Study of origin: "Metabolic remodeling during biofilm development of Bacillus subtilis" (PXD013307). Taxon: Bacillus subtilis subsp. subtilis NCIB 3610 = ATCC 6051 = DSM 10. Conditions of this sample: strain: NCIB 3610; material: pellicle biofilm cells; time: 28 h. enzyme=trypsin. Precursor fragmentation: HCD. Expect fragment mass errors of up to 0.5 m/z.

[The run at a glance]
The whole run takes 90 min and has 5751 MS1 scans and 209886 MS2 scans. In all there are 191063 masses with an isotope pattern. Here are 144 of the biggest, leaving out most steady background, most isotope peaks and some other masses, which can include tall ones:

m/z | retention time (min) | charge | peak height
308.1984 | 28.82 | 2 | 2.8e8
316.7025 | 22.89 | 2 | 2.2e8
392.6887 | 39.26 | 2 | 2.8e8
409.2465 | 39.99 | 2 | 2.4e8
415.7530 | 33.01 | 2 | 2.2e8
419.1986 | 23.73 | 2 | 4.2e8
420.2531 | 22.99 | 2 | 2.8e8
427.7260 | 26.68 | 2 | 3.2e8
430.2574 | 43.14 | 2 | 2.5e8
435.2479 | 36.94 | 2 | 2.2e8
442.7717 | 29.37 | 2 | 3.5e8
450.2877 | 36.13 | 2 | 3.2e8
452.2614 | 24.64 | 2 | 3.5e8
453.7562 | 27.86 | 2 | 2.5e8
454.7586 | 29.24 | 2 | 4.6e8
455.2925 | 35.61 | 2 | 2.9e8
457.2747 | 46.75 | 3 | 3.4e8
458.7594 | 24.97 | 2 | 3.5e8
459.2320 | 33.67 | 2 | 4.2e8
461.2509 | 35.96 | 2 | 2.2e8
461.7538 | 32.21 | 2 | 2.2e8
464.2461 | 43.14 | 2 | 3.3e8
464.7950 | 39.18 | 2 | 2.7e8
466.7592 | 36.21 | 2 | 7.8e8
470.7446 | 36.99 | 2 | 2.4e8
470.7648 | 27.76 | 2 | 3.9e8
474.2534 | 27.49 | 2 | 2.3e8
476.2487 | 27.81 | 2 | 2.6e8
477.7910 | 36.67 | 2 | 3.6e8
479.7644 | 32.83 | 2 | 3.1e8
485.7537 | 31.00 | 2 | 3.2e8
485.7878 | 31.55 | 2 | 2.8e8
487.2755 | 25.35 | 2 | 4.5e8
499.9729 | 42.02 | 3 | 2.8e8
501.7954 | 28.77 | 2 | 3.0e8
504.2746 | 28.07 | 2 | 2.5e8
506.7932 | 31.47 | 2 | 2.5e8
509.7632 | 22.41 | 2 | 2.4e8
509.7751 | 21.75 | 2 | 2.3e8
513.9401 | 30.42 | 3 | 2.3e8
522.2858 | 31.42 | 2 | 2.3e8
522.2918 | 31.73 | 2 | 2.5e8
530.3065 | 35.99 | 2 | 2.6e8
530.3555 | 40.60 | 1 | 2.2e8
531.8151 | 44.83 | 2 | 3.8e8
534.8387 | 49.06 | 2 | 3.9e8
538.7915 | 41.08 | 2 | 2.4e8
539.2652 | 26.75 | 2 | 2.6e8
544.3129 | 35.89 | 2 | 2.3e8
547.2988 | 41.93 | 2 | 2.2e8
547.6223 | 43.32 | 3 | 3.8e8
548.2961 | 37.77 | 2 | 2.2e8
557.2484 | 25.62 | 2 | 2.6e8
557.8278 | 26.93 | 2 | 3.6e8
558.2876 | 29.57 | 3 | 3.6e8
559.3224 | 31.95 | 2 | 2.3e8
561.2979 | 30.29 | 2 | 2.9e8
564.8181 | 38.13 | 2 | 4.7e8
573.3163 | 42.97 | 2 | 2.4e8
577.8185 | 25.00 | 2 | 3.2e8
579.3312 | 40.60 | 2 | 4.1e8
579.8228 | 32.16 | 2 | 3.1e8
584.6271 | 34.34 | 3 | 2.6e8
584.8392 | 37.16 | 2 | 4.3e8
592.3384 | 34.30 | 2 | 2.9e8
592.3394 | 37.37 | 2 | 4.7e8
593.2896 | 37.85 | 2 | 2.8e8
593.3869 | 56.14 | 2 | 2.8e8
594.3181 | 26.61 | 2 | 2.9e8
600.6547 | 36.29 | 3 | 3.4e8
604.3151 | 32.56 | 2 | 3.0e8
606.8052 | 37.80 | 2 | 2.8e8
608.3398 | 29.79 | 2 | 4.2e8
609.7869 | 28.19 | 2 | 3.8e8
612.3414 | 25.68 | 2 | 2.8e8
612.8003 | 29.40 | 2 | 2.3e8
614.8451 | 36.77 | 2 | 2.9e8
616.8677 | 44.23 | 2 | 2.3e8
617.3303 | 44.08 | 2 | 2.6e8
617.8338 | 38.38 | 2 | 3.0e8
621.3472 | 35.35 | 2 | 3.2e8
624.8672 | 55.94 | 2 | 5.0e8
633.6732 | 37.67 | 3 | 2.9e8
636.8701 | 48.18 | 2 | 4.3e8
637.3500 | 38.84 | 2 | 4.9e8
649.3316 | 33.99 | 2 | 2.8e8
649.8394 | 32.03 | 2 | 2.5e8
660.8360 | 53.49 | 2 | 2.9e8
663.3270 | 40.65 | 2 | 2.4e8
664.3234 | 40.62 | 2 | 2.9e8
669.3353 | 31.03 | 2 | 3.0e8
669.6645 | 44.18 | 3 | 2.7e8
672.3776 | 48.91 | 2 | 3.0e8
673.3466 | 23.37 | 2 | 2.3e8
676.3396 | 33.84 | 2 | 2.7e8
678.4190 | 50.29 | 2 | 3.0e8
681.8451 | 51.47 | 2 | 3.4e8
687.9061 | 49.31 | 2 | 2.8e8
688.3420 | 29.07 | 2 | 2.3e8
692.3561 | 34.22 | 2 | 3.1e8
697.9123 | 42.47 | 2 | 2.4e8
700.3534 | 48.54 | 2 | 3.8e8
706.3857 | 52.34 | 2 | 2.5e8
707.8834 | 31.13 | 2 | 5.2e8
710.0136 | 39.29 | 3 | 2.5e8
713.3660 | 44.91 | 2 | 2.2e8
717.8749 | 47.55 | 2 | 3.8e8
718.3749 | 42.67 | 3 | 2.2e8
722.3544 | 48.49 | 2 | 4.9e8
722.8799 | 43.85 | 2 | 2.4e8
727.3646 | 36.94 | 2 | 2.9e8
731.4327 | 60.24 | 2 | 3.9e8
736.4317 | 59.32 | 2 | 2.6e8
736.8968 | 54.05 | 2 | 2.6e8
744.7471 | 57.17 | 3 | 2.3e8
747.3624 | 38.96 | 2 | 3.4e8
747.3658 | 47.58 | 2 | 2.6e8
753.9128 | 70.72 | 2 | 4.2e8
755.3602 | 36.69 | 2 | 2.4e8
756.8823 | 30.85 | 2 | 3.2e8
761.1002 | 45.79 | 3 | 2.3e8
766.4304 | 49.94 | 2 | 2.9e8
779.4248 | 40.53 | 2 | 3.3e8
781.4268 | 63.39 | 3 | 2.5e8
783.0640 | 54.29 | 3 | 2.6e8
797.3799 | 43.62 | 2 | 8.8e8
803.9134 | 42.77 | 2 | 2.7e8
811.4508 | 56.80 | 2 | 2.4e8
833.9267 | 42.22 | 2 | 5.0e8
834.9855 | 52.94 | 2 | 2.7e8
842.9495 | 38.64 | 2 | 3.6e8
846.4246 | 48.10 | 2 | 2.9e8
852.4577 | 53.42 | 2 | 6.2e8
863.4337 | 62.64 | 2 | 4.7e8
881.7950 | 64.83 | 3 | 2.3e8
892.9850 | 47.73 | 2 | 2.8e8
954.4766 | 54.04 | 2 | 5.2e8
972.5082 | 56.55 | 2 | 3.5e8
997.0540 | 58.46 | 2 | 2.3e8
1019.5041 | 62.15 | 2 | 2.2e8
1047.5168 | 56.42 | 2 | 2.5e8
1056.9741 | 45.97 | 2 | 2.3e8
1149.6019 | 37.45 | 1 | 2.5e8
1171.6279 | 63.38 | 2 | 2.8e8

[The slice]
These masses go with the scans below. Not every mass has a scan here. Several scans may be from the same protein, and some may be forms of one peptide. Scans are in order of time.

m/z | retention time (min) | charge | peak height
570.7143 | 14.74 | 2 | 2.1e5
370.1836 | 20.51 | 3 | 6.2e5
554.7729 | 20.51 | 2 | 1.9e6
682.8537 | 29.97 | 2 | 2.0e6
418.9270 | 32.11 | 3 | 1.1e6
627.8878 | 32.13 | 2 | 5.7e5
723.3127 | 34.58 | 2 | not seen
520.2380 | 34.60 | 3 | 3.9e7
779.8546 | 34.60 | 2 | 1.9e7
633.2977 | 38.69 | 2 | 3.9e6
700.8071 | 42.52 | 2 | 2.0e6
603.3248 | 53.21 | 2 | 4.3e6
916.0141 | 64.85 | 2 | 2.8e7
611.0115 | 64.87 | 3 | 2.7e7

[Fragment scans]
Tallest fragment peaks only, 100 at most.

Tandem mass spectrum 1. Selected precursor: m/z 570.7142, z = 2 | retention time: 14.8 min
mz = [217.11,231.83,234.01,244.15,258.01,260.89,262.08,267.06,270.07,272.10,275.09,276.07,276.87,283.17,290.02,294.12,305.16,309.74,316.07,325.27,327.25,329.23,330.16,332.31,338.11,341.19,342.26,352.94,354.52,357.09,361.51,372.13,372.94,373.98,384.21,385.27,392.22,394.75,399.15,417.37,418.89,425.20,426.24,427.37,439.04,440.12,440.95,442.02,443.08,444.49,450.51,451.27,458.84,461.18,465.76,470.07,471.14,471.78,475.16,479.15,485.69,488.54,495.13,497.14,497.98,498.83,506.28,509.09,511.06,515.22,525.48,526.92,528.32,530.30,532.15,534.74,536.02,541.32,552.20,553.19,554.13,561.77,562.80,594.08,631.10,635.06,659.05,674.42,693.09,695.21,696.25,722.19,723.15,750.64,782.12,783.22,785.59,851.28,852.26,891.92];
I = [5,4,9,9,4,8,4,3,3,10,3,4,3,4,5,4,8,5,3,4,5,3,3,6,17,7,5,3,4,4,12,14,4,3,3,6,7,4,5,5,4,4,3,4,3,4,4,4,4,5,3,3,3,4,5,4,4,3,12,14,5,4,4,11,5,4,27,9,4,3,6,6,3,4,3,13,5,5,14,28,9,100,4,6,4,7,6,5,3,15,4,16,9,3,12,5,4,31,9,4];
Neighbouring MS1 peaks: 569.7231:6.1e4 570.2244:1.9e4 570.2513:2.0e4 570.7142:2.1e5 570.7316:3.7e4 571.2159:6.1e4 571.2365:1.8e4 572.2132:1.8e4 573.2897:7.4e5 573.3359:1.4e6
Labelled peaks:
561.77 → precursor-H2O²⁺
851.28 → y6
506.28 → y7²⁺ or b4
338.11 → y2
722.19 → y5
475.16 → y3
361.51 → y5²⁺
497.14 → y7-H2O²⁺
272.10 → b2-H2O
852.26 → y6 M+1
723.15 → y5 M+1
290.02 → b2
Leading candidate: EC(+57.02)ESC(+57.02)HYR, probability 99%
Protein: Transcriptional repressor NrdR (nrdR, Q45549)

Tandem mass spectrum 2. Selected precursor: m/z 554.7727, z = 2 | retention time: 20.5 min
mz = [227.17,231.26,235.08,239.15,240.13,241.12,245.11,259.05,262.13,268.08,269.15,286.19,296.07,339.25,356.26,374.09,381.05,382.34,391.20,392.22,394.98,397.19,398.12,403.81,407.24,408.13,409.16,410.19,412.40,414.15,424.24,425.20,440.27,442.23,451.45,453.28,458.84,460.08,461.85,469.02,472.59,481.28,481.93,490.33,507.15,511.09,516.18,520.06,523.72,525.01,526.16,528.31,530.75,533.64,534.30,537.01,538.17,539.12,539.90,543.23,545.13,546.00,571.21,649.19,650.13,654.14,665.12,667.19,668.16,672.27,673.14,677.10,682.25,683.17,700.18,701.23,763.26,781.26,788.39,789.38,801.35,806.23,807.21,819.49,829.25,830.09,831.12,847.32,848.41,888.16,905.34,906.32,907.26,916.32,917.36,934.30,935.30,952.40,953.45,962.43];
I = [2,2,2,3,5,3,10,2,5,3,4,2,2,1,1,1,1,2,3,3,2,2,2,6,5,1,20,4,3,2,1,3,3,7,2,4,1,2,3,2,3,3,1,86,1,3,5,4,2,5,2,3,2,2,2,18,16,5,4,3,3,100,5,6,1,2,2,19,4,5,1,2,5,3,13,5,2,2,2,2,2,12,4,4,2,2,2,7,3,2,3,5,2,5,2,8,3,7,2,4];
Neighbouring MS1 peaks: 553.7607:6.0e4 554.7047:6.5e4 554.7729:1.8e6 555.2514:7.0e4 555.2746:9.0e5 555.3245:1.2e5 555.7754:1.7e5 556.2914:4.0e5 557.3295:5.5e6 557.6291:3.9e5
Labelled peaks:
546.00 → precursor-H2O²⁺
490.33 → y8²⁺
409.16 → y3
667.19 → y5
538.17 → y4
700.18 → b6
806.23 → y6-NH3
245.11 → y2-NH3
934.30 → b8
442.23 → b4
847.32 → b7
649.19 → y5-H2O
571.21 → b5
262.13 → y2
701.23 → b6 M+1
682.25 → b6-H2O
906.32 → a8
539.12 → y4 M+1
672.27 → a6
916.32 → b8-H2O
410.19 → y3 M+1
668.16 → y5 M+1
962.43 → y8-NH3
807.21 → y6-NH3 M+1
935.30 → b8 M+1
848.41 → b7 M+1
543.23 → a5
268.08 → b3-H2O
425.20 → b4-NH3
905.34 → y7-NH3
829.25 → b7-H2O
650.13 → y5-H2O M+1
Leading candidate: EGVREEFSR, probability 99%
Protein: Transcriptional repressor NrdR (nrdR, Q45549)

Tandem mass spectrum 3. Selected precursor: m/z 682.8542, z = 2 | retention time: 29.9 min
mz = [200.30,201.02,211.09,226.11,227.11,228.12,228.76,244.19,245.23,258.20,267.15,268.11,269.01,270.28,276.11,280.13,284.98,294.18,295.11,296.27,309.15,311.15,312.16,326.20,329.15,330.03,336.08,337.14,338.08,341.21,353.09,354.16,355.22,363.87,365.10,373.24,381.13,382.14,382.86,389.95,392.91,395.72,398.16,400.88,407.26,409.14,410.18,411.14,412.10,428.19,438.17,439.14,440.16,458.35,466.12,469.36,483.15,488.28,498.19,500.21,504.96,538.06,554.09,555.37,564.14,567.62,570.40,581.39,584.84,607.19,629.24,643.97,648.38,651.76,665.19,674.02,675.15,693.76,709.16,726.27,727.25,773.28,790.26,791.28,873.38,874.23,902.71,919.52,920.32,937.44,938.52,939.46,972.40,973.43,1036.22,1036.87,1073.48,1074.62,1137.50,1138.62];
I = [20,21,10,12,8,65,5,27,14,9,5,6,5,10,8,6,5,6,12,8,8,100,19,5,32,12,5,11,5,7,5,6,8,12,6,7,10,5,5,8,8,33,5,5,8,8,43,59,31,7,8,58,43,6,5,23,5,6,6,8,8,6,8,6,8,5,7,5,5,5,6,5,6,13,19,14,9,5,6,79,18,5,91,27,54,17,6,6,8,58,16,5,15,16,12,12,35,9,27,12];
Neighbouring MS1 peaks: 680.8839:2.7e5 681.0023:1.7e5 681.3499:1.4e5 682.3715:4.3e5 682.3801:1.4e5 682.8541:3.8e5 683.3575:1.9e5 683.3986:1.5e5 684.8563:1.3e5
Labelled peaks:
311.15 → b3-H2O
790.26 → y6
228.12 → b2
411.14 → b4-NH3
937.44 → y7
410.18 → b4-H2O
395.72 → y6²⁺
329.15 → b3
791.28 → y6 M+1
1137.50 → y9
469.36 → y7²⁺
938.52 → y7 M+1
674.02 → precursor-H2O²⁺
1138.62 → y9 M+1
211.09 → b2-NH3
564.14 → y4
428.19 → b4
Leading candidate: NLTVFPENM(+15.99)KR, probability 99%
Protein: Adenylosuccinate lyase (purB, P12047)

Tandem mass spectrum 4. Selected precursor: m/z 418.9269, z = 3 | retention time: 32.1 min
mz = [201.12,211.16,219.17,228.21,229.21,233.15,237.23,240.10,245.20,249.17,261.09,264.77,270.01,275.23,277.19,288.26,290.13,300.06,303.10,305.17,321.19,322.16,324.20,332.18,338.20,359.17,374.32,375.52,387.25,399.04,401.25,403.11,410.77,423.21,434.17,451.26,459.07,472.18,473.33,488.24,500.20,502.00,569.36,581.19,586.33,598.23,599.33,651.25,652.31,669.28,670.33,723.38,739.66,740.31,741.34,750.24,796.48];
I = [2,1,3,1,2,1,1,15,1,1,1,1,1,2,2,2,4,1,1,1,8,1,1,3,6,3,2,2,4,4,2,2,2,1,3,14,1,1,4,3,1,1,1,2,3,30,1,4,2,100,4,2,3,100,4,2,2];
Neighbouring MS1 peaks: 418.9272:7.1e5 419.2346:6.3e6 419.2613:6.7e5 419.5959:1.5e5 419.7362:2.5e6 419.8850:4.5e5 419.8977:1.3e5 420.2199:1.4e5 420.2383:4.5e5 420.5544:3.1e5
Labelled peaks:
669.28 → b6
670.33 → b6 M+1
473.33 → y4
399.04 → y7²⁺
586.33 → y5
201.12 → a2
275.23 → y2
Leading candidate: VEETPLIVVKK, probability 99%
Protein: Transcriptional repressor NrdR (nrdR, Q45549)

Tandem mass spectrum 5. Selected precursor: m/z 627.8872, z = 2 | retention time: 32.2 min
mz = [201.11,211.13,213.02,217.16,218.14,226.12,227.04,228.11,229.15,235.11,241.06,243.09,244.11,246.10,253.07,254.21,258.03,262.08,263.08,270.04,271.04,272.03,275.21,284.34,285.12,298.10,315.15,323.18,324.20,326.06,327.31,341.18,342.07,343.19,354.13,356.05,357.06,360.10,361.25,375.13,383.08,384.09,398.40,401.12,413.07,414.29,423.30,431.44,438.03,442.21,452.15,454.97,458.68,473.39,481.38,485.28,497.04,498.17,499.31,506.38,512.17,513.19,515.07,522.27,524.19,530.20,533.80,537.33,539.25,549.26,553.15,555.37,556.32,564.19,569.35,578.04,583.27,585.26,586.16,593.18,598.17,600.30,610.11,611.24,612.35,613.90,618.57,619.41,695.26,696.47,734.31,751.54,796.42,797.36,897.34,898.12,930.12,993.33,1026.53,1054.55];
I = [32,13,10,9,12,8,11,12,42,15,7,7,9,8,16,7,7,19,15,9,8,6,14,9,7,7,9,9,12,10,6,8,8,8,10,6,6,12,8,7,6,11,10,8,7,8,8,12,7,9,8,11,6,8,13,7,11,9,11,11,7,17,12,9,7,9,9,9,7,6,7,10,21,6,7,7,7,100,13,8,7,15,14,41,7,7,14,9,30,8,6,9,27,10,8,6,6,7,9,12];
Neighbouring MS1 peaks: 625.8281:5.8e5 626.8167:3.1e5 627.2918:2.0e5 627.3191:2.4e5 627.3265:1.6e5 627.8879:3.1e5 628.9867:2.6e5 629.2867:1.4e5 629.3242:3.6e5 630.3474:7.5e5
Labelled peaks:
229.15 → b2
201.11 → a2
796.42 → y7
556.32 → b5
275.21 → y2
211.13 → b2-H2O
797.36 → y7 M+1
1026.53 → y9
473.39 → y4
Leading candidate: VEETPLIVVKK, probability 99%
Protein: Transcriptional repressor NrdR (nrdR, Q45549)

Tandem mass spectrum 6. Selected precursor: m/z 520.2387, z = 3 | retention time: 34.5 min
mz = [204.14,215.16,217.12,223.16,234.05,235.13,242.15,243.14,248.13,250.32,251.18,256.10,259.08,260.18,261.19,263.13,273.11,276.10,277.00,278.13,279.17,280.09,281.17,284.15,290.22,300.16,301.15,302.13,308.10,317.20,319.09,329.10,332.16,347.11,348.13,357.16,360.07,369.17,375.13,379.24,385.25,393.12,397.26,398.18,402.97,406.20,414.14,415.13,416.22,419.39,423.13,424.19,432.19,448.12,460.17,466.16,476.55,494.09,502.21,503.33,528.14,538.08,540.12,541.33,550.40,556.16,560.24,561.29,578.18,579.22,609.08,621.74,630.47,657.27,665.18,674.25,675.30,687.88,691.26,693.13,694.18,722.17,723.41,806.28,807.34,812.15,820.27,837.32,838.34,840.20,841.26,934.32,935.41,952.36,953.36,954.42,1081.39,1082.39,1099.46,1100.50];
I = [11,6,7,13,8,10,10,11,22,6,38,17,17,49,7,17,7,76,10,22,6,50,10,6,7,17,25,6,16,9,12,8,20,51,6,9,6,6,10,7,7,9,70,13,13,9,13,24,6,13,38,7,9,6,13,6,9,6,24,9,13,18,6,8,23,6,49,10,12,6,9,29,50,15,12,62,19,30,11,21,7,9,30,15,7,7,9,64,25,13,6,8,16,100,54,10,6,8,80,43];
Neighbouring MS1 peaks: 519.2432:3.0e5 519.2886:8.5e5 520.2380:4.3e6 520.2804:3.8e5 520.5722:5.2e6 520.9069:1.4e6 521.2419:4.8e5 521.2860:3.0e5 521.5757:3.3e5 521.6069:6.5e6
Labelled peaks:
952.36 → y7
1099.46 → y8
397.26 → y3
837.32 → y6
674.25 → y5
953.36 → y7 M+1
280.09 → y6³⁺
630.47 → y9²⁺
260.18 → y2
560.24 → y4
1100.50 → y8 M+1
723.41 → y11²⁺
687.88 → y10²⁺
838.34 → y6 M+1
550.40 → y8²⁺
675.30 → y5 M+1
300.16 → b3
657.27 → y5-NH3
460.17 → b4
419.39 → y6²⁺
398.18 → y3 M+1
243.14 → y2-NH3
242.15 → y2-H2O
561.29 → y4 M+1
722.17 → b6
541.33 → y8-H2O²⁺
1082.39 → y8-NH3
379.24 → y3-H2O
1081.39 → y8-H2O
Leading candidate: IADC(+57.02)FDYNYHLK, probability 99%
Protein: Adenylosuccinate lyase (purB, P12047)

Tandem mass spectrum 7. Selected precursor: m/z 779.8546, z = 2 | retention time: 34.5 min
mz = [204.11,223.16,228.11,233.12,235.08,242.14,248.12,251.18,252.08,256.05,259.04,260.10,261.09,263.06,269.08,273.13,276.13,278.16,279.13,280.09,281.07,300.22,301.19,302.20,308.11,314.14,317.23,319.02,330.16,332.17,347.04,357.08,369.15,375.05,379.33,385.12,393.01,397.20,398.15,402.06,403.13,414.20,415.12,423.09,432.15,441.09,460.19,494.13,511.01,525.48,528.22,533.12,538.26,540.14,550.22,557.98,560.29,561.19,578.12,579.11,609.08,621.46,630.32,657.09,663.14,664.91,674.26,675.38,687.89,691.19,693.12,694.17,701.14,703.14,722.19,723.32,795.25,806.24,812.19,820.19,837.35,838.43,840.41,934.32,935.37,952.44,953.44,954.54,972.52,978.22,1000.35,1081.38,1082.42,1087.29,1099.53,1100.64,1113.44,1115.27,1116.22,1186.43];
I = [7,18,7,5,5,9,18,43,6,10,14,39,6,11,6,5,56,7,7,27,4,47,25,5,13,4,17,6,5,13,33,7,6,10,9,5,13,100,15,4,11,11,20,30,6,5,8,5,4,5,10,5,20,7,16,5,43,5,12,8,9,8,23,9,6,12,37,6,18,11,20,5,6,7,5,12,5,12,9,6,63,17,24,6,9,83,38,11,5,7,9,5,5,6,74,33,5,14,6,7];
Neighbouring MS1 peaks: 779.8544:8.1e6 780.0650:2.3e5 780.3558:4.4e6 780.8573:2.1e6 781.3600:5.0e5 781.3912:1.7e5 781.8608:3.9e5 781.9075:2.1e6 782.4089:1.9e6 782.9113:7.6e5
The same neutral mass as scan 6, in a different charge state and at about the same time. The peaks in common include scan 6's y5, y6, y7, y8, y8²⁺, y9²⁺, y10²⁺ and y11²⁺.
Labelled peaks:
397.20 → y3
952.44 → y7
1099.53 → y8
837.35 → y6
300.22 → b3
560.29 → y4
260.10 → y2
953.44 → y7 M+1
674.26 → y5
1100.64 → y8 M+1
630.32 → y9²⁺
687.89 → y10²⁺
838.43 → y6 M+1
550.22 → y8²⁺
398.15 → y3 M+1
723.32 → y11²⁺
935.37 → y7-NH3
242.14 → y2-H2O
460.19 → b4
934.32 → y7-H2O
432.15 → a4
675.38 → y5 M+1
561.19 → y4 M+1
1082.42 → y8-NH3
722.19 → b6
1081.38 → y8-H2O
Leading candidate: IADC(+57.02)FDYNYHLK, probability 99%
Protein: Adenylosuccinate lyase (purB, P12047)

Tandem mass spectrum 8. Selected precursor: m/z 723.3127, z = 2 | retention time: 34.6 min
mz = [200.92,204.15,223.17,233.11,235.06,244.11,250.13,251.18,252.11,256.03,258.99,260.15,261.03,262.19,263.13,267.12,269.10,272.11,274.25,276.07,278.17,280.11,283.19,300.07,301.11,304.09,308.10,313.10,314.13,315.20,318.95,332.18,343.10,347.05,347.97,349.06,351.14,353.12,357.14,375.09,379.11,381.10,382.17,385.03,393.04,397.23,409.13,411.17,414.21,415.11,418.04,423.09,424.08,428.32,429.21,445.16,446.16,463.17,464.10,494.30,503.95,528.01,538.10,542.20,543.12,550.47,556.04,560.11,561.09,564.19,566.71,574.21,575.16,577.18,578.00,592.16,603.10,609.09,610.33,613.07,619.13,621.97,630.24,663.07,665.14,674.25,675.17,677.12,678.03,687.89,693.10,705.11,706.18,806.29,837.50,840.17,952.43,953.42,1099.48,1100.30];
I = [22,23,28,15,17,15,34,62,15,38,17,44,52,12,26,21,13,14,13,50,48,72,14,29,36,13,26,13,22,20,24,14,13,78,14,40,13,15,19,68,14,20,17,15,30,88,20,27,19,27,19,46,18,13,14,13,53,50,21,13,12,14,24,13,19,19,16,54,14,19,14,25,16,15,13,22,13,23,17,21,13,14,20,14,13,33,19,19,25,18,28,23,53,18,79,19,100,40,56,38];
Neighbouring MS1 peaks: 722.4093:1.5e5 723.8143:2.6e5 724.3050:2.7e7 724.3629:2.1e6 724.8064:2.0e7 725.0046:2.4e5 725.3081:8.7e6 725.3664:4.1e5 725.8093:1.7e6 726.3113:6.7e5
Relative to scan 6, the neutral mass is about 113.08 Da lighter. Shared peaks include scan 6's y2, y3, y5, y6, y7, y8, y9²⁺ and y10²⁺. Shifted by that mass: that scan's b4 to 347.05 (b3 here), b6 to 609.09 (b5 here).
Labelled peaks:
952.43 → y7
397.23 → y3
837.50 → y6
347.05 → b3
1099.48 → y8
260.15 → y2
953.42 → y7 M+1
1100.30 → y8 M+1
674.25 → y5
609.09 → b5
630.24 → y9²⁺
687.89 → y10²⁺
Leading candidate: ADC(+57.02)FDYNYHLK, probability 99%
Protein: Adenylosuccinate lyase (purB, P12047)

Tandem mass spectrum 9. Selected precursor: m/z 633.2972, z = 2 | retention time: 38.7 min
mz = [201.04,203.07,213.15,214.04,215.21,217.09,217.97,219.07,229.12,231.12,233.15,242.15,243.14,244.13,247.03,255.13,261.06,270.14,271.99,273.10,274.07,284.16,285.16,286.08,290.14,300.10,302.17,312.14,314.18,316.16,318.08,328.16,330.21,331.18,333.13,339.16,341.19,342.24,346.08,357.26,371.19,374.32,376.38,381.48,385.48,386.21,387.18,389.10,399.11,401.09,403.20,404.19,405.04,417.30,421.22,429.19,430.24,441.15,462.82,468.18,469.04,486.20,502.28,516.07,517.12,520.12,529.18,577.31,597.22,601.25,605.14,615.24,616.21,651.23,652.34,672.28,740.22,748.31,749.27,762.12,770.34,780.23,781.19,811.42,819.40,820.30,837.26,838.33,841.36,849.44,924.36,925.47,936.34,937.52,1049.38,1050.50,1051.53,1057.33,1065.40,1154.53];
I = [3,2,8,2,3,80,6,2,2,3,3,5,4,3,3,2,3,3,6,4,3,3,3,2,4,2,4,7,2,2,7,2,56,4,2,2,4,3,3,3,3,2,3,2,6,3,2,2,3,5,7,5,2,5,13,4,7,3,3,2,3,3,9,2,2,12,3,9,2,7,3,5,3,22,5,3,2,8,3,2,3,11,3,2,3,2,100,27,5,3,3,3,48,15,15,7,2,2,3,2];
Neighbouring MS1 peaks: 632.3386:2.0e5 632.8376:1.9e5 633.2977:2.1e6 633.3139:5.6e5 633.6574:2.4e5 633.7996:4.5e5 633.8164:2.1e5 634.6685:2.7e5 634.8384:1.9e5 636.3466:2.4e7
Labelled peaks:
837.26 → y7
217.09 → b2
330.21 → b3
936.34 → y8
838.33 → y7 M+1
651.23 → y5
1049.38 → y9
937.52 → y8 M+1
421.22 → y3
520.12 → y4
780.23 → y6
502.28 → y4-H2O
312.14 → b3-H2O
1050.50 → y9 M+1
615.24 → b6
652.34 → y5 M+1
302.17 → a3
290.14 → y2
429.19 → b4
781.19 → y6 M+1
486.20 → b5
616.21 → b6 M+1
597.22 → b6-H2O
468.18 → b5-H2O
Leading candidate: SELVGEMVMDR, probability 99%
Protein: Transcriptional repressor NrdR (nrdR, Q45549)

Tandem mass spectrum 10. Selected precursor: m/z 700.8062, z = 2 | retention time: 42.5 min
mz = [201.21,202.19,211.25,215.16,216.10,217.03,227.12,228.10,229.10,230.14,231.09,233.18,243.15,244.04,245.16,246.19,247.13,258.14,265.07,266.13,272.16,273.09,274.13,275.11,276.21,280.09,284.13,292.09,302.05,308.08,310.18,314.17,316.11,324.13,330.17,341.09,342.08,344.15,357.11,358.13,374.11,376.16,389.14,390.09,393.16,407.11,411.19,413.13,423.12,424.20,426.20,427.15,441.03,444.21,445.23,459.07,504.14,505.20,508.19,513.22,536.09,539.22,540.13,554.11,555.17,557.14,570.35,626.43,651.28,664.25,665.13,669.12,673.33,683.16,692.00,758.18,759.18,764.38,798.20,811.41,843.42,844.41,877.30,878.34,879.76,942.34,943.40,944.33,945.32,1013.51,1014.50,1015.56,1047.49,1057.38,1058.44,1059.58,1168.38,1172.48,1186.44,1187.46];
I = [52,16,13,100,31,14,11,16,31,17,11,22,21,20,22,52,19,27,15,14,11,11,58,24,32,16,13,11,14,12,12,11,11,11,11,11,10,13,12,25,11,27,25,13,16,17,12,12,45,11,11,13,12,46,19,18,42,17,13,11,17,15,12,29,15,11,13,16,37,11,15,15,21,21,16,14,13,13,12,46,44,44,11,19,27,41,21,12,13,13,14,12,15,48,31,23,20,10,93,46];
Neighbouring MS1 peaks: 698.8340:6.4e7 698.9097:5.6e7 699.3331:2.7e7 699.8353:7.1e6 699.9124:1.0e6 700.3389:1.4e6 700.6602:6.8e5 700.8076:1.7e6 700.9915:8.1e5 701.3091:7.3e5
Labelled peaks:
215.16 → b2
1186.44 → y9
1057.38 → y8
811.41 → y6
1187.46 → y9 M+1
504.14 → y4
942.34 → y7
651.28 → y5
276.21 → y2
1058.44 → y8 M+1
258.14 → y2-H2O
389.14 → y3
943.40 → y7 M+1
459.07 → b4
505.20 → y4 M+1
692.00 → precursor-H2O²⁺
344.15 → b3
441.03 → b4-H2O
316.11 → a3
Leading candidate: TLEDMC(+57.02)FDIEK, probability 99%
Protein: Transcriptional repressor NrdR (nrdR, Q45549)

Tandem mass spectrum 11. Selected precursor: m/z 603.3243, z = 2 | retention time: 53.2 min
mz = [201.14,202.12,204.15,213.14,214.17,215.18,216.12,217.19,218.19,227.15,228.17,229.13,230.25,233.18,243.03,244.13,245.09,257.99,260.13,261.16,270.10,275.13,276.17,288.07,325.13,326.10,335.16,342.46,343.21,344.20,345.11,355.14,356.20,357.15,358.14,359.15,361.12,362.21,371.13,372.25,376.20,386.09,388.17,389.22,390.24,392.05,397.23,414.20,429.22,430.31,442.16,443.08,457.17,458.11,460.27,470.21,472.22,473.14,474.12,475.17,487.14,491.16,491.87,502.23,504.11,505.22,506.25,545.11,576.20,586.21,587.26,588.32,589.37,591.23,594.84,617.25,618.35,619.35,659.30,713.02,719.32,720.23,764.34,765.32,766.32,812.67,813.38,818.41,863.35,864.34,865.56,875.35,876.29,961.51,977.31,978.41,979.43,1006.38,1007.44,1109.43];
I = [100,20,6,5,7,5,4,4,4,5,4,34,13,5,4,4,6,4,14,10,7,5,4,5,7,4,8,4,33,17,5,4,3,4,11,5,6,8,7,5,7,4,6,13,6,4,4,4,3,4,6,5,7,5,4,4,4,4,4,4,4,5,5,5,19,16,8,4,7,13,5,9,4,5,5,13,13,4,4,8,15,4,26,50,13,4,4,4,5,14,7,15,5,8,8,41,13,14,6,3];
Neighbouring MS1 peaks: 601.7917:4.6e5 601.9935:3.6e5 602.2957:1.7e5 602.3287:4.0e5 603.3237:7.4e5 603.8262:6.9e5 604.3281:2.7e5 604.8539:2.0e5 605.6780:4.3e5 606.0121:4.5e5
Labelled peaks:
201.14 → a2
229.13 → b2
343.21 → b3
764.34 → y6
504.11 → y4
260.13 → y2
389.22 → y3
617.25 → y5
371.13 → y3-H2O
325.13 → b3-H2O
442.16 → b4
863.35 → y7
414.20 → a4
487.14 → y4-NH3
Leading candidate: DINVFIDELK, probability 99%
Protein: Transcriptional repressor NrdR (nrdR, Q45549)

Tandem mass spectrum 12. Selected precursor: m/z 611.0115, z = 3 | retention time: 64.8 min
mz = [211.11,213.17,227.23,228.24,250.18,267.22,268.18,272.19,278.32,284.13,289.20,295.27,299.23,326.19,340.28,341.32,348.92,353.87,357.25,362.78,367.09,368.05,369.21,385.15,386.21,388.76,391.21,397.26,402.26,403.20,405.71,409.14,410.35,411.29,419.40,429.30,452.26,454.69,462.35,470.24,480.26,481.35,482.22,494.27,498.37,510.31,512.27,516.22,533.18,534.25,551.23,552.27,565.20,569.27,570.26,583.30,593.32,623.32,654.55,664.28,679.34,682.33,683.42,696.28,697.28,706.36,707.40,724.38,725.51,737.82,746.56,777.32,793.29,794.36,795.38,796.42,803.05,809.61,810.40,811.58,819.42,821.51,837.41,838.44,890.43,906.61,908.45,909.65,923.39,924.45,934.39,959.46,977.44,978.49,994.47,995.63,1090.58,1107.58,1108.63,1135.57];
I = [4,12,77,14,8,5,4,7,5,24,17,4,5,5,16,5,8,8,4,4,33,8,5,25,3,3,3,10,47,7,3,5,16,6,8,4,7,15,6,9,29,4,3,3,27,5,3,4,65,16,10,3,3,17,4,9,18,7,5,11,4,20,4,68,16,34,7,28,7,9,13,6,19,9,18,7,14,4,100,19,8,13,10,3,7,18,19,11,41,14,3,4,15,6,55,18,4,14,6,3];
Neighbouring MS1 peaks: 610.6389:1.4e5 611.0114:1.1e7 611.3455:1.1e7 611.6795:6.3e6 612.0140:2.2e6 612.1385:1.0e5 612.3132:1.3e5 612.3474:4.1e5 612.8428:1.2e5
Labelled peaks:
810.40 → y6
227.23 → b2
696.28 → y5
533.18 → y4
994.47 → y8
402.26 → y3
923.39 → y7
706.36 → b13-H2O²⁺ or b7-H2O
724.38 → b7
385.15 → y3-NH3
811.58 → y6 M+1
793.29 → y6-NH3
908.45 → b9
995.63 → y8 M+1
289.20 → y2
340.28 → b3
697.28 → y5 M+1
410.35 → b8-H2O²⁺
454.69 → b9²⁺
803.05 → y14²⁺
924.45 → y7 M+1
1107.58 → y9
746.56 → y13²⁺
909.65 → b9 M+1
837.41 → b8
794.36 → y6-NH3 M+1
348.92 → y5²⁺
419.40 → b8²⁺ or b4-H2O
725.51 → b7 M+1
403.20 → y3 M+1
623.32 → b6
1108.63 → y9 M+1
516.22 → y4-NH3
386.21 → y3-NH3 M+1
838.44 → b8 M+1
1135.57 → b11
Leading candidate: IILPDATIALNYMLNR, probability 99%
Protein: Adenylosuccinate lyase (purB, P12047)

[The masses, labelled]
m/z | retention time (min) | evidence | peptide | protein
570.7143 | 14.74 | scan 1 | EC(+57.02)ESC(+57.02)HYR | nrdR
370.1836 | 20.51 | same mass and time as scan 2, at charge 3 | EGVREEFSR | nrdR
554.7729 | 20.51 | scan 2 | EGVREEFSR | nrdR
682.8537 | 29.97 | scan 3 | NLTVFPENM(+15.99)KR | purB
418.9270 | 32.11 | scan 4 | VEETPLIVVKK | nrdR
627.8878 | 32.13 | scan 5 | VEETPLIVVKK | nrdR
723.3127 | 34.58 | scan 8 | ADC(+57.02)FDYNYHLK | purB
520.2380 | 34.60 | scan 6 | IADC(+57.02)FDYNYHLK | purB
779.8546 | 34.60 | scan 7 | IADC(+57.02)FDYNYHLK | purB
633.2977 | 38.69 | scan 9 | SELVGEMVMDR | nrdR
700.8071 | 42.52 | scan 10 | TLEDMC(+57.02)FDIEK | nrdR
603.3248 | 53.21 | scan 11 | DINVFIDELK | nrdR
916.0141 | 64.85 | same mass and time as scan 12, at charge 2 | IILPDATIALNYMLNR | purB
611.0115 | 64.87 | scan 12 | IILPDATIALNYMLNR | purB

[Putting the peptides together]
- Scans 1, 2, 4, 5, 9, 10 and 11: 6 peptides of Transcriptional repressor NrdR (nrdR, Q45549). These scans cover residues 30-37, 44-63, 83-93, 105-115 and 136-145 of its 152 residues.
- Scans 3, 6, 7, 8 and 12: 4 peptides of Adenylosuccinate lyase (purB, P12047). These scans cover residues 311-326, 333-343 and 408-419 of its 431 residues.